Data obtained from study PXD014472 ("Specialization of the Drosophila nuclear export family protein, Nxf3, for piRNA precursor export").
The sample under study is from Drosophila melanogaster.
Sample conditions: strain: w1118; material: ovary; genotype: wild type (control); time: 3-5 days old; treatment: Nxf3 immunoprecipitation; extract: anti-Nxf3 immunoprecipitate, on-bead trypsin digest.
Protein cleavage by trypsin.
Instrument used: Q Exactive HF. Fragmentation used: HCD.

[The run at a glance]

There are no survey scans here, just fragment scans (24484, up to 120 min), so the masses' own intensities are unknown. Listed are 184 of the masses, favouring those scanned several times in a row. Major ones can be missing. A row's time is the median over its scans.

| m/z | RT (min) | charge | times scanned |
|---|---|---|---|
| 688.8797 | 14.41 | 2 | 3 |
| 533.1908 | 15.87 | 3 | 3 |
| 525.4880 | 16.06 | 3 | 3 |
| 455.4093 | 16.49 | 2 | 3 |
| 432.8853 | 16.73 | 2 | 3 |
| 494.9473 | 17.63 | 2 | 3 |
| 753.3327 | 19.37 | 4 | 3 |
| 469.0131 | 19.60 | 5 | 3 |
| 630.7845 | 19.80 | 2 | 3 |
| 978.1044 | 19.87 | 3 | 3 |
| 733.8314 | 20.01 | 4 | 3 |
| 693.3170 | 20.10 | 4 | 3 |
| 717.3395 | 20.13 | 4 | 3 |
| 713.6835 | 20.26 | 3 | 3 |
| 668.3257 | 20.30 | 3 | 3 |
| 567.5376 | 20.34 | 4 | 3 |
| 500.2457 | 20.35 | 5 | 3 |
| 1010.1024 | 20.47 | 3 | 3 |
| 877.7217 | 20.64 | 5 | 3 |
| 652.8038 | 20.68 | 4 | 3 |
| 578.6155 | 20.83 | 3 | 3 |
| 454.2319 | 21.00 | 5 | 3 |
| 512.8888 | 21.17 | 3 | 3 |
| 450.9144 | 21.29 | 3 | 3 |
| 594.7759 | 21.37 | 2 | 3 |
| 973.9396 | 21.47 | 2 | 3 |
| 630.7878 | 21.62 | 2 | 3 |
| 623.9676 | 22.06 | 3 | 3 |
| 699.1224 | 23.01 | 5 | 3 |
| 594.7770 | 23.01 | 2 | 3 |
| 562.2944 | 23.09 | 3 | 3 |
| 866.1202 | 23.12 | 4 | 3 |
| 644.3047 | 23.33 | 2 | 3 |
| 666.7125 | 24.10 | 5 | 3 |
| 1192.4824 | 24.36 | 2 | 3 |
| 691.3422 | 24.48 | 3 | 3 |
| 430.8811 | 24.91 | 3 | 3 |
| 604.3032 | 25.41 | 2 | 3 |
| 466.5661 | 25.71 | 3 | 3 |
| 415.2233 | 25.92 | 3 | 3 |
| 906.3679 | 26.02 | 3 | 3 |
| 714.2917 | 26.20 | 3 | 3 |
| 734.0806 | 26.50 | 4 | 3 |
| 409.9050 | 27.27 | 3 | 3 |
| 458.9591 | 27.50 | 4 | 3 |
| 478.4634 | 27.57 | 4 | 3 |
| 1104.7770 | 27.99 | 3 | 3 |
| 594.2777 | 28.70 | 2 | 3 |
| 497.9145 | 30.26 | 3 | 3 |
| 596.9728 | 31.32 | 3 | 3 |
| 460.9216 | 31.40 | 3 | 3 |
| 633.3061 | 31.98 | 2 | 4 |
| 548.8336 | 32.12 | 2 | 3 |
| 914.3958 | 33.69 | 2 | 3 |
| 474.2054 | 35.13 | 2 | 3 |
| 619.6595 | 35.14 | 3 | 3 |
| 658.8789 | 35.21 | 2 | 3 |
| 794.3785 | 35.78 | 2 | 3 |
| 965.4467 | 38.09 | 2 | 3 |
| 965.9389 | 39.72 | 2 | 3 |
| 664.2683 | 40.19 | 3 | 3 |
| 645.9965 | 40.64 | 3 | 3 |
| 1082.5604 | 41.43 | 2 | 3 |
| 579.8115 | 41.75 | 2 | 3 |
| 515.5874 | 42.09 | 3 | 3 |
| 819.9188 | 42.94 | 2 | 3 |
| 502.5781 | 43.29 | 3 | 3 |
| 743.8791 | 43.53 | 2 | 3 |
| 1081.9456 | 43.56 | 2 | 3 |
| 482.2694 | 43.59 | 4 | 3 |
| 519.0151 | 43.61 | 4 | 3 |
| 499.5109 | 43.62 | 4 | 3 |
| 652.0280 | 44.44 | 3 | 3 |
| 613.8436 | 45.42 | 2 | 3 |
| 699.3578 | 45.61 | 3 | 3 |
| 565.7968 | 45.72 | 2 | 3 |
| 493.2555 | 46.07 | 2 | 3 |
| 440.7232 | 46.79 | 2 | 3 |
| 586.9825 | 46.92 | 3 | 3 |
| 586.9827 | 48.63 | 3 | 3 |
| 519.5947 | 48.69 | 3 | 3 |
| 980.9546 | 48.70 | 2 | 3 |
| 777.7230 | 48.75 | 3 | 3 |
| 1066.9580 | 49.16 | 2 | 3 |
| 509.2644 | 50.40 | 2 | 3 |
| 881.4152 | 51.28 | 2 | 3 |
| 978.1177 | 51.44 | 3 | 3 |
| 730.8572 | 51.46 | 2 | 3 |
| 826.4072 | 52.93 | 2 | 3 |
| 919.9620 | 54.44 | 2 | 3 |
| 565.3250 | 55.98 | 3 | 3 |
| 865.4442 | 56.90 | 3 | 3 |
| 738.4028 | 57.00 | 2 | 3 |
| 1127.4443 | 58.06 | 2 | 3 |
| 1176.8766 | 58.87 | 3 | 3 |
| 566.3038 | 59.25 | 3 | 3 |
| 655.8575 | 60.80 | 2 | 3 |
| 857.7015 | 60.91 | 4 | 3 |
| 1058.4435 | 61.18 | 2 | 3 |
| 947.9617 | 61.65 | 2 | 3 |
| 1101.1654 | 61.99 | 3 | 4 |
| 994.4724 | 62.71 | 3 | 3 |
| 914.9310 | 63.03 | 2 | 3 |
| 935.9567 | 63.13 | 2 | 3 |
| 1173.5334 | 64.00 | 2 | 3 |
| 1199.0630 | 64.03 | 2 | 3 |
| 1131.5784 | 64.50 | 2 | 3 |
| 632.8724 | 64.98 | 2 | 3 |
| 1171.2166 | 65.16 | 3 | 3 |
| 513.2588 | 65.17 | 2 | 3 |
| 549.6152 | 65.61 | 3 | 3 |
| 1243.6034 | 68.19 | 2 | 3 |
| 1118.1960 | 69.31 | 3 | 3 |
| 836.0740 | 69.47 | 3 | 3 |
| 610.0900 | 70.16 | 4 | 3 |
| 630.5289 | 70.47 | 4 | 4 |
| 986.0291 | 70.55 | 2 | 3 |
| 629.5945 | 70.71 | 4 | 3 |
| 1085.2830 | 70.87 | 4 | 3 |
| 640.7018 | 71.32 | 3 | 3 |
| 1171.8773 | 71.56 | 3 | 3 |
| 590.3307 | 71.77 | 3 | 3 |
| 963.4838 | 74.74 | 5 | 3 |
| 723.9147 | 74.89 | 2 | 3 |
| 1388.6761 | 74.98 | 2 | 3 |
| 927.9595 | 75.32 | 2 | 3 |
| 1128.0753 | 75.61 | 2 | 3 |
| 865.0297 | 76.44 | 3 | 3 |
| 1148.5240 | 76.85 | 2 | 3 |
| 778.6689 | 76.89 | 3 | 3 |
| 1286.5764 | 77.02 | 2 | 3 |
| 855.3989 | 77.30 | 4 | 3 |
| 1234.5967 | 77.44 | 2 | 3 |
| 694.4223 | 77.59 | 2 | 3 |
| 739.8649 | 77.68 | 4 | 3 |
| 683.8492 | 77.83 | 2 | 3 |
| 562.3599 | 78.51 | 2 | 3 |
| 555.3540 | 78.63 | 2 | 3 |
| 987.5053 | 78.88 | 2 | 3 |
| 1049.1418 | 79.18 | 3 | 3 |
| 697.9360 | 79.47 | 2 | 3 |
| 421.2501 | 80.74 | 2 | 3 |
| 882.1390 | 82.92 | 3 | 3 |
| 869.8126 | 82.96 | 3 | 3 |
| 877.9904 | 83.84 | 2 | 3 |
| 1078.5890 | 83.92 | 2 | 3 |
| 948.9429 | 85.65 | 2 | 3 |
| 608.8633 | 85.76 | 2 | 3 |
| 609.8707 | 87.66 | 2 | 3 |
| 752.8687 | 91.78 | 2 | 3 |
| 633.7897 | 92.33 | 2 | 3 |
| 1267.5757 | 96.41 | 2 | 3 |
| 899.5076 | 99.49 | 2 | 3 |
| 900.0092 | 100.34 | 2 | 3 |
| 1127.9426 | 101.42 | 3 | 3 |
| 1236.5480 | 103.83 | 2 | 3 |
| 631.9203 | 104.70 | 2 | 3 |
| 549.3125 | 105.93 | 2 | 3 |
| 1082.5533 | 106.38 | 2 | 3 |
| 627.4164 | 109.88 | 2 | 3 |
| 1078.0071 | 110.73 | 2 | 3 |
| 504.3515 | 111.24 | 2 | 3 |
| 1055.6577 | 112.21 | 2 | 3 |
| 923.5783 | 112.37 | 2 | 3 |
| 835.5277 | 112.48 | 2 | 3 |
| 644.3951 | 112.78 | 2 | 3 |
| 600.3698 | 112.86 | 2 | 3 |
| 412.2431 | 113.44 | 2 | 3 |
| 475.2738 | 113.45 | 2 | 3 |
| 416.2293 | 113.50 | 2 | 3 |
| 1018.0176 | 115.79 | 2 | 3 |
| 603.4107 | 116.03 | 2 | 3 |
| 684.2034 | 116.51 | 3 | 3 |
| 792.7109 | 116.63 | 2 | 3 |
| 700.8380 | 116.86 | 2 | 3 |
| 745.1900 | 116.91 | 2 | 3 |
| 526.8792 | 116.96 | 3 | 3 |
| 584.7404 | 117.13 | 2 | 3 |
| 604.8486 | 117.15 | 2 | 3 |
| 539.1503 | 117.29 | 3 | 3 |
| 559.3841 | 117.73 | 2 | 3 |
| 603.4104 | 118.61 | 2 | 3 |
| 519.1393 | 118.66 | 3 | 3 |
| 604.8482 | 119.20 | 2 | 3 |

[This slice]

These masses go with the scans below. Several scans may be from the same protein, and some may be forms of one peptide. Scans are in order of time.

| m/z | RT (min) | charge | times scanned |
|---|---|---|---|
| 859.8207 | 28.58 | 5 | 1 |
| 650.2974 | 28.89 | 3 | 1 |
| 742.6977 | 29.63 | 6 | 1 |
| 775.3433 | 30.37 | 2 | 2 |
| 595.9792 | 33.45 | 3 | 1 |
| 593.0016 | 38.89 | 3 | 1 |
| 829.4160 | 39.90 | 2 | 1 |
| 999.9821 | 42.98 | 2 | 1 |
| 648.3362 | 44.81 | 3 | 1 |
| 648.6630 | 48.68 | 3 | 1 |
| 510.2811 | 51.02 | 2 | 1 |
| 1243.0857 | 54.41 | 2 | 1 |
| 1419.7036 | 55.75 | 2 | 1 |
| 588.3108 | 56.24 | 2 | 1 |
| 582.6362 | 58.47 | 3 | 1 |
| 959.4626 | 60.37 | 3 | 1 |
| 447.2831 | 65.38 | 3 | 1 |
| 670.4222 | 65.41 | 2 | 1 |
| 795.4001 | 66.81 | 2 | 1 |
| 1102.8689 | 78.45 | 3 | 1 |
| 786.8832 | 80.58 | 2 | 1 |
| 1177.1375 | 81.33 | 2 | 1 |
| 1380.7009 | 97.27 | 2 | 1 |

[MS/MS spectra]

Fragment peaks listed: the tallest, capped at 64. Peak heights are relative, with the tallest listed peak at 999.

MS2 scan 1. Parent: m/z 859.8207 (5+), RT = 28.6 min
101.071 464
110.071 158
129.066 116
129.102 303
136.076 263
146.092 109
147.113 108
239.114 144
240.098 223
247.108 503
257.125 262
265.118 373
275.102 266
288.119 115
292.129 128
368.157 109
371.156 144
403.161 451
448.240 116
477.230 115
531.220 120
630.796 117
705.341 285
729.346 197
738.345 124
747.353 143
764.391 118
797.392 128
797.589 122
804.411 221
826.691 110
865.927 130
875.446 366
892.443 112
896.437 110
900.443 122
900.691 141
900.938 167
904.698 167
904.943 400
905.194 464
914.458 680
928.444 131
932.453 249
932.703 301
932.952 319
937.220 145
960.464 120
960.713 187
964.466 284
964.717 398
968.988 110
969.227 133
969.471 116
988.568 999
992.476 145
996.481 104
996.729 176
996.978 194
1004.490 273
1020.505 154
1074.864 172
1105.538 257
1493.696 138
Rank 1: EYQQQGVTHYGQQALQHQQQQQQAGQQTKPPKDESNK selected as M+3
Confidence: low
From: RNA helicase (mahe, Q9W3M7), if the peptide is right
Explained peaks: imm. Q = 101.071 | imm. H = 110.071 | y_1-H2O = 129.102 | imm. Y = 136.076 | y_1 = 147.113 | y_4(2+) = 239.114 | int. QAG = 257.125 | a_2 = 265.118 | b_2-H2O = 275.102 | y_5-NH3(2+) = 288.119 | b_3-H2O = 403.161 | y_4 = 477.230 | b_4-H2O = 531.220 | y_14(2+) = 764.391 | y_16(2+) = 892.443 | y_8-H2O = 896.437 | y_8 = 914.458 | y_18(2+) = 1020.505

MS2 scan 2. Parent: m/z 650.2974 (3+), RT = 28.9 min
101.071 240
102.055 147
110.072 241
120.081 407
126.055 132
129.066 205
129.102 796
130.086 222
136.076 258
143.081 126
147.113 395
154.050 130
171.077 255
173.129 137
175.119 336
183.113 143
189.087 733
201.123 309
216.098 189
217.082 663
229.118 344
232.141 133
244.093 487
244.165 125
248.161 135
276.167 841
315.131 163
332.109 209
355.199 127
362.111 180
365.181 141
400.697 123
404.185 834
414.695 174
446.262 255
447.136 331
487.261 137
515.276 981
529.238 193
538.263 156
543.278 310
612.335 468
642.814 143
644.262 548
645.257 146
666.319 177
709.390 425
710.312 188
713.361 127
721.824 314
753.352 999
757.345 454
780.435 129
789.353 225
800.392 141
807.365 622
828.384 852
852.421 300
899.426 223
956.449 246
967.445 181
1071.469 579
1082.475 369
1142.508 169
Rank 1: DQREDLAAGDAPPS[+79.9663]PTTK
Confidence: very high
From: Zinc finger matrin-type protein CG9776 (CG9776, Q9V468)
Explained peaks: imm. Q = 101.071 | imm. E = 102.055 | int. AG = 129.066 | y_1-H2O = 129.102 | y_1-NH3 = 130.086 | int. AA = 143.081 | y_1 = 147.113 | int. DL-CO = 201.123 | a_2 = 216.098 | int. DL = 229.118 | b_2 = 244.093 | y_2 = 248.161 | int. AAGD = 315.131 | y_7-H3PO4(2+) = 355.199 | int. PPS[+79.9663] = 362.111 | y_7(2+) = 404.185 | b_7(2+) = 414.695 | y_4 = 446.262 | b_4 = 529.238 | y_6-H3PO4 = 612.335 | b_5 = 644.262 | y_7-H3PO4 = 709.390 | y_6 = 710.312 | b_6 = 757.345 | y_7-H2O = 789.353 | a_7 = 800.392 | y_7 = 807.365 | b_7 = 828.384 | b_8 = 899.426 | b_9 = 956.449 | b_10 = 1071.469 | b_11 = 1142.508

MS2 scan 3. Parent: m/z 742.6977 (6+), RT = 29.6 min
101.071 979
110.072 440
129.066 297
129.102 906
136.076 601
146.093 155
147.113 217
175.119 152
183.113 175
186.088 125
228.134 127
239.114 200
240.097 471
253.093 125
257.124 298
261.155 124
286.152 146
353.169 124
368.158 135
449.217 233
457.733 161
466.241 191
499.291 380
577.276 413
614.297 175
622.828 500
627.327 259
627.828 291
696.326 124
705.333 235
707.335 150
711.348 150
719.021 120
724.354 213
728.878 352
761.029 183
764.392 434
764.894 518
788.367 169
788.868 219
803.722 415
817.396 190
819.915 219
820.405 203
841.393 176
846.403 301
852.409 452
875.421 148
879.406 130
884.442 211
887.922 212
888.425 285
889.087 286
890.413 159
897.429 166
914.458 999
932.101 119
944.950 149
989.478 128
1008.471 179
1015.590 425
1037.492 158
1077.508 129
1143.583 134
Rank 1: REYQQQGVTHYGQQALQ[+0.9840]HQQQQQQAGQQTKPPKDESNK selected as M+2
Confidence: very low
Alternative assignments: REYQQQGVTHYGQQALQHQQQQQQAGQQTKPPKDESNK selected as M+3, very low; REYQQQGVTHYGQQALQHQQQQQQ[+0.9840]AGQQTKPPKDESNK selected as M+2, very low; REYQQQGVTHYGQQALQHQ[+0.9840]QQQQQAGQQTKPPKDESNK selected as M+2, very low
From: RNA helicase (mahe, Q9W3M7), if the peptide is right
Explained peaks, taking the likeliest candidate: imm. Q = 101.071 | imm. H = 110.072 | int. AG = 129.066 | y_1-H2O = 129.102 | imm. Y = 136.076 | y_1 = 147.113 | int. QG = 186.088 | y_4(2+) = 239.114 | int. QQ = 257.124 | y_2 = 261.155 | b_2 = 286.152 | b_5(2+) = 353.169 | b_3 = 449.217 | y_8(2+) = 457.733 | b_4 = 577.276 | b_10(2+) = 614.297 | y_11-H2O(2+) = 627.327 | y_11-NH3(2+) = 627.828 | b_5 = 705.333 | y_13(2+) = 728.878 | y_14(2+) = 764.392 | y_14(2+) iso1 = 764.894 | b_13(2+) = 788.367 | b_13(2+) iso1 = 788.868 | y_7 = 817.396 | y_15-NH3(2+) = 819.915 | b_14(2+) = 852.409 | b_15-NH3(2+) = 879.406 | b_15(2+) = 887.922 | b_15(2+) iso1 = 888.425 | b_7 = 890.413 | y_8-NH3 = 897.429 | y_8 = 914.458 | b_23(3+) = 932.101 | b_8 = 989.478 | b_18(2+) = 1077.508 | y_10 = 1143.583

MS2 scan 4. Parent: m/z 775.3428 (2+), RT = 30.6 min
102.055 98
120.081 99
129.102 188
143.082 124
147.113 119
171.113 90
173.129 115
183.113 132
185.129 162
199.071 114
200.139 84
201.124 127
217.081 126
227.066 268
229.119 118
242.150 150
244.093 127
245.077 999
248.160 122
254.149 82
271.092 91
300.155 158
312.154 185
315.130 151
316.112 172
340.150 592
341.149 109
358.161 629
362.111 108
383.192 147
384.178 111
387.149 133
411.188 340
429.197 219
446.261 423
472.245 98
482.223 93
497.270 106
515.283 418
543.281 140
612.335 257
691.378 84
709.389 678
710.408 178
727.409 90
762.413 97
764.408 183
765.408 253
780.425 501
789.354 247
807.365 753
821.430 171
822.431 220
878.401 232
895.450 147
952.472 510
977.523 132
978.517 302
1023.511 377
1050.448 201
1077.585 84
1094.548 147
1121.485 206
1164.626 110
Compared with scan 2, this peptide measures about 399.20 Da lighter. Recurring here: scan 2's y_1, y_2, y_4 and y_7.
Rank 1: EDLAAGDAPPS[+79.9663]PTTK
Confidence: very high
From: Zinc finger matrin-type protein CG9776 (CG9776, Q9V468)
Explained peaks: a_1 = 102.055 | y_1-H2O = 129.102 | int. AA = 143.082 | y_1 = 147.113 | int. LA = 185.129 | int. DL-CO = 201.124 | a_2 = 217.081 | b_2-H2O = 227.066 | int. DL = 229.119 | int. AGD = 244.093 | b_2 = 245.077 | y_2 = 248.160 | int. DLA = 300.155 | int. AAGD = 315.130 | b_3-H2O = 340.150 | b_3 = 358.161 | int. PPS[+79.9663] = 362.111 | b_4-H2O = 411.188 | b_4 = 429.197 | y_4 = 446.261 | b_5-H2O = 482.223 | y_5-H3PO4 = 515.283 | y_6-H3PO4 = 612.335 | y_7-H3PO4 = 709.389 | y_8-H3PO4 = 780.425 | y_7-H2O = 789.354 | y_7 = 807.365 | y_8 = 878.401 | y_9-H3PO4 = 895.450 | y_10-H3PO4 = 952.472 | y_11-H3PO4 = 1023.511 | y_10 = 1050.448 | y_12-H3PO4 = 1094.548 | y_11 = 1121.485

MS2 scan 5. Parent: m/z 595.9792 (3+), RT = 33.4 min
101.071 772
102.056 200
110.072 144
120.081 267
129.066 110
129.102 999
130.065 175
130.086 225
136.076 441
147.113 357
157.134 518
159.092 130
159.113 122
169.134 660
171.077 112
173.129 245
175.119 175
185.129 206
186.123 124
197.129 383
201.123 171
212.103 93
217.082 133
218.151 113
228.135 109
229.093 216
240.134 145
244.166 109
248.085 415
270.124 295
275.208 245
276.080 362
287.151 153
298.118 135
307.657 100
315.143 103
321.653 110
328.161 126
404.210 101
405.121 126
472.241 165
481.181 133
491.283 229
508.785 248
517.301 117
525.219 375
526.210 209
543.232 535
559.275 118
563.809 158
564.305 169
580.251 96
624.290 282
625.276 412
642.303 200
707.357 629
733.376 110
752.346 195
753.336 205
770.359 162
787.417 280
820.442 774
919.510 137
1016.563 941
Rank 1: QWNNVQPVISESEKK
Confidence: very high
From: Zinc finger matrin-type protein CG9776 (CG9776, Q9V468)
Explained peaks: a_1 = 101.071 | imm. E = 102.056 | y_1-H2O = 129.102 | y_1-NH3 = 130.086 | y_1 = 147.113 | imm. W = 159.092 | int. PV-CO = 169.134 | int. IS-CO = 173.129 | int. PV = 197.129 | int. IS = 201.123 | int. SE = 217.082 | int. VQ = 228.135 | int. NN = 229.093 | y_2 = 275.208 | a_2 = 287.151 | b_2-NH3 = 298.118 | b_2 = 315.143 | int. NNV = 328.161 | y_4 = 491.283 | y_9(2+) = 508.785 | b_4-H2O = 525.219 | b_4-NH3 = 526.210 | b_4 = 543.232 | y_10-H2O(2+) = 563.809 | y_10-NH3(2+) = 564.305 | b_5-H2O = 624.290 | b_5-NH3 = 625.276 | b_5 = 642.303 | y_6 = 707.357 | b_6-H2O = 752.346 | b_6-NH3 = 753.336 | b_6 = 770.359 | y_7 = 820.442 | y_8 = 919.510 | y_9 = 1016.563

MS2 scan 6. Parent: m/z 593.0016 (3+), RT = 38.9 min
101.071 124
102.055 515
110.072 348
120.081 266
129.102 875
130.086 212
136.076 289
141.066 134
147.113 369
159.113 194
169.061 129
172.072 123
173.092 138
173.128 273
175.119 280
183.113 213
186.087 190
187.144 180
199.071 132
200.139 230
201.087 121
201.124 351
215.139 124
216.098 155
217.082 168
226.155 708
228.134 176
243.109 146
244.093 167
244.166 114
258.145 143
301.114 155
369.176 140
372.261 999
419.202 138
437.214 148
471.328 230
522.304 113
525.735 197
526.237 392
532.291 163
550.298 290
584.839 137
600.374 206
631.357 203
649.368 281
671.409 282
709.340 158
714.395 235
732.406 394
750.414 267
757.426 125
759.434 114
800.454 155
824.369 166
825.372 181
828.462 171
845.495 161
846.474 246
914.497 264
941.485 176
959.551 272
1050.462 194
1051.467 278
Rank 1: EGIHLVTINEAEVPKK
Confidence: very high
From: Zinc finger matrin-type protein CG9776 (CG9776, Q9V468)
Explained peaks: a_1 = 102.055 | imm. H = 110.072 | y_1-H2O = 129.102 | y_1-NH3 = 130.086 | y_1 = 147.113 | b_2-H2O = 169.061 | y_3 = 372.261 | b_4-H2O = 419.202 | b_4 = 437.214 | y_4 = 471.328 | a_5 = 522.304 | b_5-H2O = 532.291 | b_5 = 550.298 | y_5 = 600.374 | b_6-H2O = 631.357 | b_6 = 649.368 | y_6 = 671.409 | b_7-H2O = 732.406 | b_7 = 750.414 | y_7 = 800.454 | b_8-H2O = 845.495 | y_8 = 914.497

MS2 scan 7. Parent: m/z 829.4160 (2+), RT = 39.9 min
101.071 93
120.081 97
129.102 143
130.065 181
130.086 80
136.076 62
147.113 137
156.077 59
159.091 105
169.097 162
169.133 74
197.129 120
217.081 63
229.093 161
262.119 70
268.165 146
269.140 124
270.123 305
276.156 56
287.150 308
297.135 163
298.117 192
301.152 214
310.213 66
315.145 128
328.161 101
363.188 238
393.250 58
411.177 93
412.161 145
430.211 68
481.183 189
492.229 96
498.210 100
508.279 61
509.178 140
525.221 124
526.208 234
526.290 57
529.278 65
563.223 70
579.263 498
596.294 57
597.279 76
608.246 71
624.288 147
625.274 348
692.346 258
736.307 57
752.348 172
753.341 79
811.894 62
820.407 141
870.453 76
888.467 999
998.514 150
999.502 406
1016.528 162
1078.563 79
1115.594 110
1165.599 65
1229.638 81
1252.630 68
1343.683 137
Against scan 5, the neutral mass is about 128.10 Da lighter. Shared peaks include that scan's b_2 and y_1. Moved by the same mass: that scan's y_4 to 363.188 (y_3 here), y_6 to 579.263 (y_5 here), y_7 to 692.346 (y_6 here), y_9 to 888.467 (y_8 here).
Rank 1: QWNNVQPVISESEK
Confidence: very high
From: Zinc finger matrin-type protein CG9776 (CG9776, Q9V468)
Explained peaks: a_1 = 101.071 | y_1-H2O = 129.102 | y_1-NH3 = 130.086 | y_1 = 147.113 | imm. W = 159.091 | int. PV-CO = 169.133 | int. PV = 197.129 | int. SE = 217.081 | int. NN = 229.093 | y_2 = 276.156 | a_2 = 287.150 | b_2-H2O = 297.135 | b_2-NH3 = 298.117 | int. PVI = 310.213 | b_2 = 315.145 | int. NNV = 328.161 | y_3 = 363.188 | b_3-H2O = 411.177 | b_3-NH3 = 412.161 | y_4 = 492.229 | b_4-H2O = 525.221 | b_4-NH3 = 526.208 | int. PVISE = 526.290 | y_5 = 579.263 | b_5-H2O = 624.288 | b_5-NH3 = 625.274 | y_6 = 692.346 | b_6-H2O = 752.348 | prec-H2O(2+) = 820.407 | y_8-H2O = 870.453 | y_8 = 888.467 | y_9-H2O = 998.514 | y_9-NH3 = 999.502 | y_9 = 1016.528 | y_10 = 1115.594 | y_11 = 1229.638 | y_12 = 1343.683

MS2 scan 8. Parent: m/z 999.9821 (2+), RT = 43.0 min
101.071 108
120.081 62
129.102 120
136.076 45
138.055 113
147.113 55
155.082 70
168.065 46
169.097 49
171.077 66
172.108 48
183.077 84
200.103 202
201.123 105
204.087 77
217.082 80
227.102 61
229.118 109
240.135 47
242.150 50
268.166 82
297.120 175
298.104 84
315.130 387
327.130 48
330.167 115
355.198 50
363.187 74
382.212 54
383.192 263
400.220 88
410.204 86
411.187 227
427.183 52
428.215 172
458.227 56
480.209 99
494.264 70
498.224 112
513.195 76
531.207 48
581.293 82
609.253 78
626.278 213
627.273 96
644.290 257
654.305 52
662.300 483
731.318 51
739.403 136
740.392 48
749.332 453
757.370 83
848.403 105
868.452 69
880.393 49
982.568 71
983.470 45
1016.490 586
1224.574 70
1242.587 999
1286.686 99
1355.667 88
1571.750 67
Rank 1: QADISEIPEPAVSPSDSEK
Confidence: very high
From: Zinc finger matrin-type protein CG9776 (CG9776, Q9V468)
Explained peaks: a_1 = 101.071 | y_1-H2O = 129.102 | y_1 = 147.113 | int. PA = 169.097 | a_2 = 172.108 | b_2-NH3 = 183.077 | b_2 = 200.103 | int. IS = 201.123 | int. SE = 217.082 | int. PE = 227.102 | int. DI = 229.118 | int. PAV = 268.166 | b_3-H2O = 297.120 | b_3-NH3 = 298.104 | b_3 = 315.130 | int. ISE = 330.167 | int. PAVS = 355.198 | y_3 = 363.187 | a_4 = 400.220 | b_4-H2O = 410.204 | b_4-NH3 = 411.187 | b_4 = 428.215 | int. PEPAV = 494.264 | b_5-NH3 = 498.224 | int. PEPAVS = 581.293 | b_6-H2O = 626.278 | b_6 = 644.290 | y_6 = 662.300 | y_7-H2O = 731.318 | y_7 = 749.332 | b_7 = 757.370 | y_8 = 848.403 | b_9 = 983.470 | y_10 = 1016.490 | y_12-H2O = 1224.574 | y_12 = 1242.587 | y_13 = 1355.667 | y_15 = 1571.750

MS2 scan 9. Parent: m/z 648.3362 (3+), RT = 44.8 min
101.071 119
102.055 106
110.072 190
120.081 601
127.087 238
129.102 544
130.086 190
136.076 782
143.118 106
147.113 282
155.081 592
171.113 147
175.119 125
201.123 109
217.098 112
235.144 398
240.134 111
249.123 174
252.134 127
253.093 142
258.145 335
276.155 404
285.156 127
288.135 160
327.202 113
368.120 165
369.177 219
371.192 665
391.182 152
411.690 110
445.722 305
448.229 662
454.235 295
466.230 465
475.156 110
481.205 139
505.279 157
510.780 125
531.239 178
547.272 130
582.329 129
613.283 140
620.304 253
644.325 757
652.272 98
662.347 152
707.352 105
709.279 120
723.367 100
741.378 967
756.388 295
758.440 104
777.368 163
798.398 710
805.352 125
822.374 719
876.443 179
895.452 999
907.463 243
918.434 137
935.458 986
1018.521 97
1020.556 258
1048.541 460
Rank 1: LGNAVDHDLLPGPPGVDEK
Confidence: very high
From: Zinc finger matrin-type protein CG9776 (CG9776, Q9V468)
Explained peaks: imm. E = 102.055 | imm. H = 110.072 | int. PG-CO = 127.087 | y_1-H2O = 129.102 | y_1-NH3 = 130.086 | a_2 = 143.118 | y_1 = 147.113 | int. PG = 155.081 | b_2 = 171.113 | int. PGP = 252.134 | int. DH = 253.093 | y_2-H2O = 258.145 | y_2 = 276.155 | b_3 = 285.156 | int. DHD = 368.120 | int. PGVD = 369.177 | y_7(2+) = 371.192 | y_3 = 391.182 | b_8(2+) = 411.690 | y_9(2+) = 448.229 | int. PPGVD = 466.230 | int. DHDL = 481.205 | int. PGPPGV = 505.279 | y_5 = 547.272 | y_6 = 644.325 | b_7 = 707.352 | y_7-H2O = 723.367 | y_7 = 741.378 | y_8 = 798.398 | b_8-NH3 = 805.352 | b_8 = 822.374 | y_9 = 895.452 | a_9 = 907.463 | b_9-NH3 = 918.434 | b_9 = 935.458 | b_10 = 1048.541

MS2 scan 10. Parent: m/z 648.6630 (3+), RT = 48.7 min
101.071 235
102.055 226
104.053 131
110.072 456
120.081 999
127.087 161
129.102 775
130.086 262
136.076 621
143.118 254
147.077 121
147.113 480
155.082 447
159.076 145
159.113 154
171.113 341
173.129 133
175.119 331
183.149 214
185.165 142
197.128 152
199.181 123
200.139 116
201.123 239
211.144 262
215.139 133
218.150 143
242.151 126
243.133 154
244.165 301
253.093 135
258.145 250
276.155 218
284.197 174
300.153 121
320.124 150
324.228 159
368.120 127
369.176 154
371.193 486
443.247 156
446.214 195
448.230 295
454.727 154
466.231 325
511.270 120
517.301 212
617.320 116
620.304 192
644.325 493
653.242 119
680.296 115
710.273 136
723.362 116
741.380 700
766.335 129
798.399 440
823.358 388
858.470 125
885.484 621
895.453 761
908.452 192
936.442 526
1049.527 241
Against scan 9, this peptide measures about 0.98 Da heavier. Recurring here: scan 9's y_1, y_2, y_6, y_7, y_7(2+), y_8, y_9 and y_9(2+). Moved by the same mass: scan 9's b_8 to 823.358, b_9 to 936.442, b_10 to 1049.527.
Rank 1: LGN[+0.9840]AVDHDLLPGPPGVDEK
Confidence: high
From: Zinc finger matrin-type protein CG9776 (CG9776, Q9V468)
Explained peaks: imm. E = 102.055 | imm. H = 110.072 | y_1-H2O = 129.102 | y_1-NH3 = 130.086 | a_2 = 143.118 | y_1 = 147.113 | b_2 = 171.113 | a_3 = 258.145 | y_2 = 276.155 | int. LLP = 324.228 | int. DHD = 368.120 | int. PGVD = 369.176 | y_7(2+) = 371.193 | y_9(2+) = 448.230 | int. PPGVD = 466.231 | y_6 = 644.325 | y_7-H2O = 723.362 | y_7 = 741.380 | y_8 = 798.399 | b_8 = 823.358 | y_9 = 895.453 | a_9 = 908.452 | b_9 = 936.442 | b_10 = 1049.527

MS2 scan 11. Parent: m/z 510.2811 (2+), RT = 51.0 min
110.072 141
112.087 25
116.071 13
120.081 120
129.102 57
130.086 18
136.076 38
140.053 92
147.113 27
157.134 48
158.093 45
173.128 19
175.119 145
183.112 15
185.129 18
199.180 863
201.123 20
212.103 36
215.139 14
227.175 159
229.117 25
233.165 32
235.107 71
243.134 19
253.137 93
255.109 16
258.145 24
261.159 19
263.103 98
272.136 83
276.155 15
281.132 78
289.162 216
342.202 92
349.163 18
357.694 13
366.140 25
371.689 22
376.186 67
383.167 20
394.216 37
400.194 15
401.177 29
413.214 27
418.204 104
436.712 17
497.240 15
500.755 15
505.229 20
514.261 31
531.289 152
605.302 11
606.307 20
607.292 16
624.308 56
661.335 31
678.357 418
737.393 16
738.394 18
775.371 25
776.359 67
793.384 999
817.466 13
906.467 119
Rank 1: LIDFLENR
Confidence: very high
From: RNA helicase (mahe, Q9W3M7)
Explained peaks: imm. R-NH3 = 112.087 | imm. F = 120.081 | y_1-NH3 = 158.093 | y_1 = 175.119 | a_2 = 199.180 | int. ID-CO = 201.123 | int. LE-CO = 215.139 | b_2 = 227.175 | int. ID = 229.117 | int. FL-CO = 233.165 | int. DF-CO = 235.107 | int. LE = 243.134 | int. FL = 261.159 | int. DF = 263.103 | y_2-NH3 = 272.136 | y_2 = 289.162 | b_3 = 342.202 | int. IDF = 376.186 | y_3-H2O = 400.194 | y_3-NH3 = 401.177 | y_3 = 418.204 | int. DFLE = 505.229 | y_4-NH3 = 514.261 | y_4 = 531.289 | y_5-NH3 = 661.335 | y_5 = 678.357 | y_6-H2O = 775.371 | y_6-NH3 = 776.359 | y_6 = 793.384 | y_7 = 906.467

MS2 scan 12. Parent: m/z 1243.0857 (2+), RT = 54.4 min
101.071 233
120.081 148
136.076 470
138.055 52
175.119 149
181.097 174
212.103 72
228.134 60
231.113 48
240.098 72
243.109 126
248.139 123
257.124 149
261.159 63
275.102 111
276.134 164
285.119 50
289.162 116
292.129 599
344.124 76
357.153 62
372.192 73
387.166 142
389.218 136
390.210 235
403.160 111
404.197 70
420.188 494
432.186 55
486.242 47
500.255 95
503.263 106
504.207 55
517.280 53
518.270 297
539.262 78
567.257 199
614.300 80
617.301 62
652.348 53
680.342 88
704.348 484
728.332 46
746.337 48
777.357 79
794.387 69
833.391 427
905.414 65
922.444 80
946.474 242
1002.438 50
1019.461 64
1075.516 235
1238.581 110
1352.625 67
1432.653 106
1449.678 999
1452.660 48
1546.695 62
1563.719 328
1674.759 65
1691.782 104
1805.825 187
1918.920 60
Rank 1: YQQFLNQNPNYEIEWQTNR
Confidence: very high
From: Zinc finger matrin-type protein CG9776 (CG9776, Q9V468)
Explained peaks: imm. Q = 101.071 | imm. F = 120.081 | imm. Y = 136.076 | y_1 = 175.119 | int. NP = 212.103 | int. LN = 228.134 | int. NQ = 243.109 | int. QF-CO = 248.139 | int. QQ = 257.124 | int. FL = 261.159 | b_2-NH3 = 275.102 | int. QF = 276.134 | y_2 = 289.162 | b_2 = 292.129 | int. NQN = 357.153 | int. QFL = 389.218 | y_3 = 390.210 | b_3-NH3 = 403.160 | int. QQF = 404.197 | b_3 = 420.188 | y_4-H2O = 500.255 | int. QFLN = 503.263 | int. PNYE = 504.207 | int. QQFL = 517.280 | y_4 = 518.270 | a_4 = 539.262 | b_4 = 567.257 | a_5 = 652.348 | b_5 = 680.342 | y_5 = 704.348 | int. PNYEIE = 746.337 | b_6-NH3 = 777.357 | b_6 = 794.387 | y_6 = 833.391 | b_7-NH3 = 905.414 | b_7 = 922.444 | y_7 = 946.474 | b_8-NH3 = 1019.461 | y_8 = 1075.516 | y_9 = 1238.581 | y_10 = 1352.625 | y_11-NH3 = 1432.653 | y_11 = 1449.678 | y_12-NH3 = 1546.695 | y_12 = 1563.719 | y_13-NH3 = 1674.759 | y_13 = 1691.782 | y_14 = 1805.825 | y_15 = 1918.920

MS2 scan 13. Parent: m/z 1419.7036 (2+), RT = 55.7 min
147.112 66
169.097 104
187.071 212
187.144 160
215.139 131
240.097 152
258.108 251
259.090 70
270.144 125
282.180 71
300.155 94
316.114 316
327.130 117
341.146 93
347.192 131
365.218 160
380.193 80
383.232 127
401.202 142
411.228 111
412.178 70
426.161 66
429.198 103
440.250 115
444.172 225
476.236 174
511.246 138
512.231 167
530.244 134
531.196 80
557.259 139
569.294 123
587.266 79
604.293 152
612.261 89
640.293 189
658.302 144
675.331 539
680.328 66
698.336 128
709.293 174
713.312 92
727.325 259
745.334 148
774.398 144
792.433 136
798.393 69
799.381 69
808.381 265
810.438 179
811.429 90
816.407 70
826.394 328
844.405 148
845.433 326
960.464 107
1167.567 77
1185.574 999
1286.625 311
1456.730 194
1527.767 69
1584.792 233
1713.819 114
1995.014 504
Rank 1: TIGEEQSVPALEGAGLTPQDAVAQEAEK
Confidence: very high
From: Zinc finger matrin-type protein CG9776 (CG9776, Q9V468)
Explained peaks: y_1 = 147.112 | int. PA = 169.097 | int. GE = 187.071 | a_2 = 187.144 | b_2 = 215.139 | int. EQ-H2O = 240.097 | int. EQ = 258.108 | int. EE = 259.090 | int. PAL = 282.180 | int. IGE = 300.155 | int. GEE = 316.114 | int. PQD = 341.146 | y_3 = 347.192 | b_4 = 401.202 | int. IGEE = 429.198 | int. LTPQ = 440.250 | int. GEEQ = 444.172 | y_4 = 476.236 | b_5-H2O = 512.231 | b_5 = 530.244 | y_5-NH3 = 587.266 | y_5 = 604.293 | b_6-H2O = 640.293 | b_6 = 658.302 | y_6 = 675.331 | b_7-H2O = 727.325 | b_7 = 745.334 | y_7 = 774.398 | a_8 = 816.407 | b_8-H2O = 826.394 | b_8 = 844.405 | y_8 = 845.433 | y_9 = 960.464 | y_11-H2O = 1167.567 | y_11 = 1185.574 | y_12 = 1286.625 | y_14 = 1456.730 | y_15 = 1527.767 | y_16 = 1584.792 | y_17 = 1713.819 | y_20 = 1995.014

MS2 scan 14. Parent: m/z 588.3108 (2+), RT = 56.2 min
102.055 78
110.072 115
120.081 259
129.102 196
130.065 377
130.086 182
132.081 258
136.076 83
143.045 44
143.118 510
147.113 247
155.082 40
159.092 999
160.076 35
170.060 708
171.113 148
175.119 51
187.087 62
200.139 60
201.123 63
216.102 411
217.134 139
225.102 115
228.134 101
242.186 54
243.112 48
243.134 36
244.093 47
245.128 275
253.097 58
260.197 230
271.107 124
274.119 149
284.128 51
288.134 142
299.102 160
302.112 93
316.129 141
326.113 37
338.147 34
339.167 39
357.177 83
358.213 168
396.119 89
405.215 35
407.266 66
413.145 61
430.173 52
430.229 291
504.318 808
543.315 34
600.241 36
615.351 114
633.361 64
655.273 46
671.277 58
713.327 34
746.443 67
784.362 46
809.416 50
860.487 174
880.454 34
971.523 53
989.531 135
Rank 1: WENLEPFLK
Confidence: very high
From: RNA helicase (mahe, Q9W3M7)
Explained peaks: imm. E = 102.055 | imm. F = 120.081 | y_1-H2O = 129.102 | y_1-NH3 = 130.086 | y_1 = 147.113 | imm. W = 159.092 | int. NL-CO = 200.139 | int. PF-CO = 217.134 | int. NL = 228.134 | y_2-H2O = 242.186 | int. LE = 243.134 | int. EN = 244.093 | int. PF = 245.128 | y_2 = 260.197 | a_2 = 288.134 | b_2 = 316.129 | int. ENL-H2O = 339.167 | int. ENL = 357.177 | int. PFL = 358.213 | y_3 = 407.266 | b_3-NH3 = 413.145 | b_3 = 430.173 | y_4 = 504.318 | y_5-H2O = 615.351 | y_5 = 633.361 | b_5-NH3 = 655.273 | y_6 = 746.443 | y_7 = 860.487 | y_8-H2O = 971.523 | y_8 = 989.531

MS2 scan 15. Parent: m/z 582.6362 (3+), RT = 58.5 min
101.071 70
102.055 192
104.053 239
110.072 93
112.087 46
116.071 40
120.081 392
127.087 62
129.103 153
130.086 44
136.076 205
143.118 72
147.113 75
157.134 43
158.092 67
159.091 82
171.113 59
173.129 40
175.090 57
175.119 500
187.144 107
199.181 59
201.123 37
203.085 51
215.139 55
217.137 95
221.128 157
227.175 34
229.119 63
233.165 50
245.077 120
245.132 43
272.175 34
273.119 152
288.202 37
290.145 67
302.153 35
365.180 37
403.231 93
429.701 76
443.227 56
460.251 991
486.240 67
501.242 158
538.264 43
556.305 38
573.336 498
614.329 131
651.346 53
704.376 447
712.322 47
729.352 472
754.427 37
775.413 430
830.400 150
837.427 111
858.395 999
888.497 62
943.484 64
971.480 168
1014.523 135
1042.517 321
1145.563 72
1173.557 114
Rank 1: RQSELDELAMLGIDR
Confidence: very high
From: Zinc finger matrin-type protein CG9776 (CG9776, Q9V468)
Explained peaks: imm. Q = 101.071 | imm. E = 102.055 | imm. M = 104.053 | imm. R-NH3 = 112.087 | int. LG-CO = 143.118 | y_1-NH3 = 158.092 | int. LG = 171.113 | int. AM-CO = 175.090 | y_1 = 175.119 | int. LD-CO = 201.123 | int. AM = 203.085 | int. ML-CO = 217.137 | int. LD = 229.119 | int. DE = 245.077 | int. ML = 245.132 | y_2-NH3 = 273.119 | y_2 = 290.145 | int. MLG = 302.153 | b_6(2+) = 365.180 | y_3 = 403.231 | b_7(2+) = 429.701 | y_4-NH3 = 443.227 | y_4 = 460.251 | b_8(2+) = 486.240 | b_4 = 501.242 | y_5-NH3 = 556.305 | y_5 = 573.336 | b_5 = 614.329 | y_6 = 704.376 | b_6-NH3 = 712.322 | b_6 = 729.352 | y_7 = 775.413 | a_7 = 830.400 | b_7 = 858.395 | y_8 = 888.497 | a_8 = 943.484 | b_8 = 971.480 | a_9 = 1014.523 | b_9 = 1042.517 | a_10 = 1145.563 | b_10 = 1173.557

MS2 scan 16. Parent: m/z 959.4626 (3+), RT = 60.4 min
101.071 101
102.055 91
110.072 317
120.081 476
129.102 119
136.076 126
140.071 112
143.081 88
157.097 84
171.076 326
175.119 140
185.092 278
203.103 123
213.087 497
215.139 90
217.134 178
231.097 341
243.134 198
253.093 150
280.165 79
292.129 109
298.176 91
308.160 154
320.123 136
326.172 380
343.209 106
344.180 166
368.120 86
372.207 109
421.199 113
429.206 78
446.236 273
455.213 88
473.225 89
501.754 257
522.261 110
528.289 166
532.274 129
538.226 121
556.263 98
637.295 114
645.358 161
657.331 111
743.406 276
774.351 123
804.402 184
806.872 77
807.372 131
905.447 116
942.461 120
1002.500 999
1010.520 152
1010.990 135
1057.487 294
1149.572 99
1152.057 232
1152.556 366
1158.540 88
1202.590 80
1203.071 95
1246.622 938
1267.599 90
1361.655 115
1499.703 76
Rank 1: ETIETPWHVGIDHDPFPTFENAPAR
Confidence: very high
From: Zinc finger matrin-type protein CG9776 (CG9776, Q9V468)
Explained peaks: a_1 = 102.055 | imm. H = 110.072 | imm. F = 120.081 | int. VG-CO = 129.102 | int. VG = 157.097 | y_1 = 175.119 | a_2 = 203.103 | b_2-H2O = 213.087 | int. TI = 215.139 | b_2 = 231.097 | int. IE = 243.134 | int. DH = 253.093 | b_3-H2O = 326.172 | y_3 = 343.209 | b_3 = 344.180 | int. DHD = 368.120 | int. PWH = 421.199 | b_4-H2O = 455.213 | b_4 = 473.225 | y_9(2+) = 501.754 | y_5 = 528.289 | b_5-H2O = 556.263 | y_6 = 657.331 | y_7 = 804.402 | b_14-H2O(2+) = 806.872 | y_14(2+) = 807.372 | y_8 = 905.447 | y_9 = 1002.500 | y_10 = 1149.572 | y_20(2+) = 1152.057 | y_20(2+) iso1 = 1152.556 | y_11 = 1246.622 | y_12 = 1361.655

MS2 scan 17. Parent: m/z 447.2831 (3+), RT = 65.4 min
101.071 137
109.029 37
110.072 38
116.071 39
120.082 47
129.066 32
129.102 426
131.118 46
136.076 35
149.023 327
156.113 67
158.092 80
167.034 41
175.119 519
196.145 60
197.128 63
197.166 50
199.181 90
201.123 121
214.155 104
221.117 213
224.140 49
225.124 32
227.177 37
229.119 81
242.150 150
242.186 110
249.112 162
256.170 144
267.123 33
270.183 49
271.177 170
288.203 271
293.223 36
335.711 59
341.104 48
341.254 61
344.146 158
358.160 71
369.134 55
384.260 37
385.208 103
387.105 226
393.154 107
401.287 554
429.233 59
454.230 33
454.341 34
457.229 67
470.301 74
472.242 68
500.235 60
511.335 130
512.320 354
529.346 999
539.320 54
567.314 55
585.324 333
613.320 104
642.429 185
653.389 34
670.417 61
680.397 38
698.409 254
Rank 1: IKVEDILQIIR
Confidence: very high
From: RNA helicase (mahe, Q9W3M7)
Explained peaks: imm. Q = 101.071 | y_1-NH3 = 158.092 | y_1 = 175.119 | int. IL-CO = 199.181 | int. VE-CO = 201.123 | int. LQ-CO = 214.155 | int. IL = 227.177 | int. VE = 229.119 | int. LQ = 242.150 | b_2 = 242.186 | y_2-NH3 = 271.177 | y_2 = 288.203 | b_3 = 341.254 | int. VED = 344.146 | int. EDI = 358.160 | y_3-NH3 = 384.260 | y_3 = 401.287 | int. VEDI = 457.229 | b_4 = 470.301 | int. KVED = 472.242 | y_4-H2O = 511.335 | y_4-NH3 = 512.320 | y_4 = 529.346 | b_5-H2O = 567.314 | b_5 = 585.324 | y_5 = 642.429 | prec(2+) = 670.417 | b_6-H2O = 680.397 | b_6 = 698.409

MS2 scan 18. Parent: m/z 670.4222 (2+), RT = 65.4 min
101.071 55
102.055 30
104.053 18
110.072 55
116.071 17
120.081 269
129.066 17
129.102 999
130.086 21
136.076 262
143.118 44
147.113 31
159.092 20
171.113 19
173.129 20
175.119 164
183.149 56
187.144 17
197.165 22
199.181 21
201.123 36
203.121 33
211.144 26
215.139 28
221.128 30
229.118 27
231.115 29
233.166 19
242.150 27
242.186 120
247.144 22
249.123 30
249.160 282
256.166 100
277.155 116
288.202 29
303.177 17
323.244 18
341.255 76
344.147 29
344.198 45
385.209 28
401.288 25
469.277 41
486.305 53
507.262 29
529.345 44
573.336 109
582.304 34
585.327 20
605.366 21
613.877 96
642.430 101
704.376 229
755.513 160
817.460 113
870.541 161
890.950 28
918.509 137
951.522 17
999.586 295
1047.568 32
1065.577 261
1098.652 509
Same neutral mass as scan 17, at another charge and at about the same time. The peaks in common include scan 17's b_2, b_3, b_5, y_1, y_2, y_3, y_4 and y_5.
Rank 1: IKVEDILQIIR
Confidence: very high
From: RNA helicase (mahe, Q9W3M7)
Explained peaks: imm. Q = 101.071 | imm. E = 102.055 | y_1 = 175.119 | b_2 = 242.186 | y_2 = 288.202 | b_3-H2O = 323.244 | b_3 = 341.255 | int. VED = 344.147 | y_3 = 401.288 | y_4 = 529.345 | b_5 = 585.327 | y_10-NH3(2+) = 605.366 | y_10(2+) = 613.877 | y_5 = 642.430 | y_6 = 755.513 | y_7 = 870.541 | y_8 = 999.586 | y_9 = 1098.652

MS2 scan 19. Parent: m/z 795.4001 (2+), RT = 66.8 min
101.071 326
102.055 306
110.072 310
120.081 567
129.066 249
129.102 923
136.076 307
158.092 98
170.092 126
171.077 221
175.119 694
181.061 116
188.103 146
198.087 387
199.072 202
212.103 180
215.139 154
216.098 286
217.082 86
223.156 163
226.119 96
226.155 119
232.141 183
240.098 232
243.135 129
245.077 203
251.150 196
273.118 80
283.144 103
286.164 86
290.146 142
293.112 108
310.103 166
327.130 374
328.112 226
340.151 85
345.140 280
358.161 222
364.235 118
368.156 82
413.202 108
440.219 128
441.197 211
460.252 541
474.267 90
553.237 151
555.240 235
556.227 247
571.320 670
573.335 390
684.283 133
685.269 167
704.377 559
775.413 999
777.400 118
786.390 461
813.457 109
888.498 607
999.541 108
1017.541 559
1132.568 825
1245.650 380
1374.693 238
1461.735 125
Relative to scan 15, this peptide measures about 156.10 Da lighter. The peaks in common include that scan's y_1, y_2, y_4, y_5, y_6, y_7 and y_8. Shifted by that mass: that scan's b_4 to 345.140 (b_3 here).
Rank 1: QSELDELAMLGIDR
Confidence: very high
From: Zinc finger matrin-type protein CG9776 (CG9776, Q9V468)
Explained peaks: a_1 = 101.071 | imm. E = 102.055 | y_1-NH3 = 158.092 | y_1 = 175.119 | a_2 = 188.103 | b_2-H2O = 198.087 | b_2-NH3 = 199.072 | int. EL-CO = 215.139 | b_2 = 216.098 | int. SE = 217.082 | int. EL = 243.135 | int. DE = 245.077 | y_2-NH3 = 273.118 | y_2 = 290.146 | b_3-H2O = 327.130 | b_3-NH3 = 328.112 | int. ELD-H2O = 340.151 | b_3 = 345.140 | int. ELD = 358.161 | b_4-H2O = 440.219 | b_4-NH3 = 441.197 | y_4 = 460.252 | b_5-H2O = 555.240 | b_5-NH3 = 556.227 | y_5 = 573.335 | b_6-H2O = 684.283 | b_6-NH3 = 685.269 | y_6 = 704.377 | y_7 = 775.413 | prec-H2O(2+) = 786.390 | y_8 = 888.498 | y_9 = 1017.541 | y_10 = 1132.568 | y_11 = 1245.650 | y_12 = 1374.693 | y_13 = 1461.735

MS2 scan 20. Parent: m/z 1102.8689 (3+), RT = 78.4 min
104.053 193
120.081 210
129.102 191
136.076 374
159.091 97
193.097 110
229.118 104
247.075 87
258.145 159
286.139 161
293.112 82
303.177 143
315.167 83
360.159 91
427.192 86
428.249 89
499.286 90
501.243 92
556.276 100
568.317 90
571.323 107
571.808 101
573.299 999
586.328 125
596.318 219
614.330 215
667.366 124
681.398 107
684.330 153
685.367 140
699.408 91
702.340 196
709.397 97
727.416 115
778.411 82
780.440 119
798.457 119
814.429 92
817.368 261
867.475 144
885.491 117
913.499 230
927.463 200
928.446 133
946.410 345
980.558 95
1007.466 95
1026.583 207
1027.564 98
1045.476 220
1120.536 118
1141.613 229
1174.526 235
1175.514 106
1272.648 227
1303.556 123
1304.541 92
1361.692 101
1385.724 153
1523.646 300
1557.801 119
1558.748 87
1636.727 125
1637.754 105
Rank 1: KLDTIENVIDMLN[+0.9840]GIIGYEEVEDEPSNQK
Confidence: high
From: Zinc finger matrin-type protein CG9776 (CG9776, Q9V468)
Explained peaks: imm. M = 104.053 | y_1-H2O = 129.102 | imm. Y = 136.076 | int. LD = 229.118 | int. DM = 247.075 | y_2-NH3 = 258.145 | int. LN[+0.9840]G = 286.139 | int. YE = 293.112 | int. IDM = 360.159 | int. PSNQ = 427.192 | y_5-NH3 = 556.276 | y_5 = 573.299 | y_6-H2O = 684.330 | y_6 = 702.340 | b_7 = 814.429 | y_7 = 817.368 | b_8 = 913.499 | y_8 = 946.410 | b_9 = 1026.583 | y_9 = 1045.476 | b_10 = 1141.613 | y_10 = 1174.526 | b_11 = 1272.648 | y_11 = 1303.556 | b_12 = 1385.724 | y_13 = 1523.646 | b_14 = 1557.801 | y_14 = 1636.727

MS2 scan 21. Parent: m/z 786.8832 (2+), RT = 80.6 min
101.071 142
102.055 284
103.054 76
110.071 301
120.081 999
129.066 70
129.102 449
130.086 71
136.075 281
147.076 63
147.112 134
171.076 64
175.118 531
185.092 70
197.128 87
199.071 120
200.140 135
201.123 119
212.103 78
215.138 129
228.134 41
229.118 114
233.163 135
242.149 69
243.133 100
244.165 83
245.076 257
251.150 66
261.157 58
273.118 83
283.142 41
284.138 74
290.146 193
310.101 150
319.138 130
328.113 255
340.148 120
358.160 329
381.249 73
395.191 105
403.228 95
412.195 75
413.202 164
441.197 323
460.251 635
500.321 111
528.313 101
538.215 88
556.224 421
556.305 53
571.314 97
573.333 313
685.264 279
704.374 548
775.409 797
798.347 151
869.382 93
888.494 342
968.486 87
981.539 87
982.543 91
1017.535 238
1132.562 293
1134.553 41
Relative to scan 19, this peptide measures about 17.03 Da lighter. Recurring here: that scan's y_2, y_4, y_5, y_6, y_7, y_8, y_9 and y_10. Moved by the same mass: scan 19's b_2 to 199.071, b_3 to 328.113.
Rank 1: [-17.0265]-QSELDELAMLGIDR
Confidence: very high
From: Zinc finger matrin-type protein CG9776 (CG9776, Q9V468)
Explained peaks: imm. Q = 101.071 | imm. E = 102.055 | a_2 = 171.076 | y_1 = 175.118 | b_2 = 199.071 | int. LD-CO = 201.123 | int. EL-CO = 215.138 | int. LD = 229.118 | int. EL = 243.133 | int. DE = 245.076 | y_2-NH3 = 273.118 | y_2 = 290.146 | b_3-H2O = 310.101 | b_3 = 328.113 | int. ELD-H2O = 340.148 | int. ELD = 358.160 | y_3 = 403.228 | a_4 = 413.202 | b_4 = 441.197 | y_4 = 460.251 | b_5-H2O = 538.215 | b_5 = 556.224 | y_5-NH3 = 556.305 | y_5 = 573.333 | b_6 = 685.264 | y_6 = 704.374 | y_7 = 775.409 | b_7 = 798.347 | b_8 = 869.382 | y_8 = 888.494 | y_9 = 1017.535 | y_10 = 1132.562

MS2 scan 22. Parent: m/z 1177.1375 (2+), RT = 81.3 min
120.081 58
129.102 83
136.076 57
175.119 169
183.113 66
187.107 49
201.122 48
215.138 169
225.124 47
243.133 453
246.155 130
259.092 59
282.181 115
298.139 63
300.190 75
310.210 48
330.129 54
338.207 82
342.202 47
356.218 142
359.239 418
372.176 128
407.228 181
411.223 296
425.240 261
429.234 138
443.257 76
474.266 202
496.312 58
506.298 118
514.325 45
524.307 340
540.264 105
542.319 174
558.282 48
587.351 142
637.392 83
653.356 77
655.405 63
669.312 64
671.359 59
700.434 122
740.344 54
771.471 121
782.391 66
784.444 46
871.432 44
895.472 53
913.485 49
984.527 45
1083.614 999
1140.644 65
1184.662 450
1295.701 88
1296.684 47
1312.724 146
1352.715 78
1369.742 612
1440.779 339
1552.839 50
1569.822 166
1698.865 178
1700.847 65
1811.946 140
Rank 1: ELISVLEEAGQTPSQALLDLAR
Confidence: very high
From: RNA helicase (mahe, Q9W3M7)
Explained peaks: y_1 = 175.119 | int. IS-H2O = 183.113 | int. SV = 187.107 | int. IS = 201.122 | a_2 = 215.138 | b_2-H2O = 225.124 | b_2 = 243.133 | y_2 = 246.155 | int. EE = 259.092 | int. ISV-H2O = 282.181 | int. ISV = 300.190 | int. EEA = 330.129 | b_3-H2O = 338.207 | int. VLE = 342.202 | b_3 = 356.218 | y_3 = 359.239 | int. LEE = 372.176 | b_4-H2O = 425.240 | int. SVLE = 429.234 | y_4 = 474.266 | a_5 = 514.325 | b_5-H2O = 524.307 | b_5 = 542.319 | y_5 = 587.351 | b_6-H2O = 637.392 | b_6 = 655.405 | y_6 = 700.434 | y_7 = 771.471 | b_7 = 784.444 | b_8-H2O = 895.472 | b_8 = 913.485 | b_9 = 984.527 | y_10 = 1083.614 | y_11 = 1184.662 | y_12-NH3 = 1295.701 | y_12 = 1312.724 | y_13-NH3 = 1352.715 | y_13 = 1369.742 | y_14 = 1440.779 | y_15 = 1569.822 | y_16 = 1698.865 | y_17 = 1811.946

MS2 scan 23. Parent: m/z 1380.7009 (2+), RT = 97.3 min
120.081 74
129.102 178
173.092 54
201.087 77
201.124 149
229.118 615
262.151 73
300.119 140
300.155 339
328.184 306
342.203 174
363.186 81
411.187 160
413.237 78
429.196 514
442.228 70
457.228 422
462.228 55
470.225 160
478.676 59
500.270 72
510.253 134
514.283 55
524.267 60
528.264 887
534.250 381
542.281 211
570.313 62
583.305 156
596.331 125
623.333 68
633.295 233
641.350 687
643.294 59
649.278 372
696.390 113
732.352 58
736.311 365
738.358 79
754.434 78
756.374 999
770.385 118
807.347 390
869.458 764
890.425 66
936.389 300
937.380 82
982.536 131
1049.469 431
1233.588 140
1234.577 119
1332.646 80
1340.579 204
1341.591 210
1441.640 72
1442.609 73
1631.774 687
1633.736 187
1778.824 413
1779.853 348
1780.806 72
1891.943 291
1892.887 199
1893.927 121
Rank 1: DLVEALDIIFPSDVAILEASN[+0.9840]GNSEK
Confidence: very high
From: Zinc finger matrin-type protein CG9776 (CG9776, Q9V468)
Explained peaks: imm. F = 120.081 | y_1-H2O = 129.102 | int. EA-CO = 173.092 | int. EA = 201.087 | a_2 = 201.124 | b_2 = 229.118 | int. PSD = 300.119 | int. VEA = 300.155 | b_3 = 328.184 | int. LVE = 342.203 | y_3 = 363.186 | int. LVEA = 413.237 | int. EALD = 429.196 | b_4 = 457.228 | int. PSDVA = 470.225 | a_5 = 500.270 | b_5-H2O = 510.253 | b_5 = 528.264 | y_5 = 534.250 | int. PSDVAI = 583.305 | b_6-H2O = 623.333 | b_6 = 641.350 | y_6 = 649.278 | y_7 = 736.311 | b_7-H2O = 738.358 | b_7 = 756.374 | y_8 = 807.347 | b_8 = 869.458 | y_9 = 936.389 | b_9 = 982.536 | y_10 = 1049.469 | y_12 = 1233.588 | y_13 = 1332.646 | y_16 = 1631.774 | y_17 = 1778.824 | y_18 = 1891.943

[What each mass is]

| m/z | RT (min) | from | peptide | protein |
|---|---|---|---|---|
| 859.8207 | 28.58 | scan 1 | EYQQQGVTHYGQQALQHQQQQQQAGQQTKPPKDESNK selected as M+3 (uncertain) | mahe, if the peptide is right |
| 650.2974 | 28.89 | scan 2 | DQREDLAAGDAPPS[+79.9663]PTTK | CG9776 |
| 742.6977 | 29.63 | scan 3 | REYQQQGVTHYGQQALQ[+0.9840]HQQQQQQAGQQTKPPKDESNK selected as M+2 (only a guess) | mahe, if the peptide is right |
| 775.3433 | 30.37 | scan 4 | EDLAAGDAPPS[+79.9663]PTTK | CG9776 |
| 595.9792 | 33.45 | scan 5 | QWNNVQPVISESEKK | CG9776 |
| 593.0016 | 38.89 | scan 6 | EGIHLVTINEAEVPKK | CG9776 |
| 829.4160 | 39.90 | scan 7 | QWNNVQPVISESEK | CG9776 |
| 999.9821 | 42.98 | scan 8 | QADISEIPEPAVSPSDSEK | CG9776 |
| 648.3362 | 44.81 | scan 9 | LGNAVDHDLLPGPPGVDEK | CG9776 |
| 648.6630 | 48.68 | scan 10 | LGN[+0.9840]AVDHDLLPGPPGVDEK | CG9776 |
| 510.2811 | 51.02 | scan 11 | LIDFLENR | mahe |
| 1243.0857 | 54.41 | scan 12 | YQQFLNQNPNYEIEWQTNR | CG9776 |
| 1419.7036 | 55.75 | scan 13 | TIGEEQSVPALEGAGLTPQDAVAQEAEK | CG9776 |
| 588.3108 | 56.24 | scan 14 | WENLEPFLK | mahe |
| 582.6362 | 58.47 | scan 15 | RQSELDELAMLGIDR | CG9776 |
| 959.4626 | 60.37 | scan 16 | ETIETPWHVGIDHDPFPTFENAPAR | CG9776 |
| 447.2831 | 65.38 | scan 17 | IKVEDILQIIR | mahe |
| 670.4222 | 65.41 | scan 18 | IKVEDILQIIR | mahe |
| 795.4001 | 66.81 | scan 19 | QSELDELAMLGIDR | CG9776 |
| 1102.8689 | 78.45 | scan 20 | KLDTIENVIDMLN[+0.9840]GIIGYEEVEDEPSNQK | CG9776 |
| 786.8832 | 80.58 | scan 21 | [-17.0265]-QSELDELAMLGIDR | CG9776 |
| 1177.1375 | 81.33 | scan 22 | ELISVLEEAGQTPSQALLDLAR | mahe |
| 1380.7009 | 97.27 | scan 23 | DLVEALDIIFPSDVAILEASN[+0.9840]GNSEK | CG9776 |

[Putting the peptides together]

- Scans 2, 4, 5, 6, 7, 8, 9, 10, 12, 13, 15, 16, 19, 20, 21 and 23: 14 peptides of Zinc finger matrin-type protein CG9776 (CG9776, Q9V468). These scans cover residues 15-33, 267-294, 322-339, 355-383, 506-530, 574-592, 753-767, 1092-1117, 1144-1159, 1216-1234 and 1237-1251 of its 1260 residues.
- Scans 11, 14, 17, 18 and 22: 4 peptides of RNA helicase (mahe, Q9W3M7). These scans cover residues 191-199, 373-380, 502-512 and 605-626 of its 945 residues. Scans 1 and 3 may belong here too.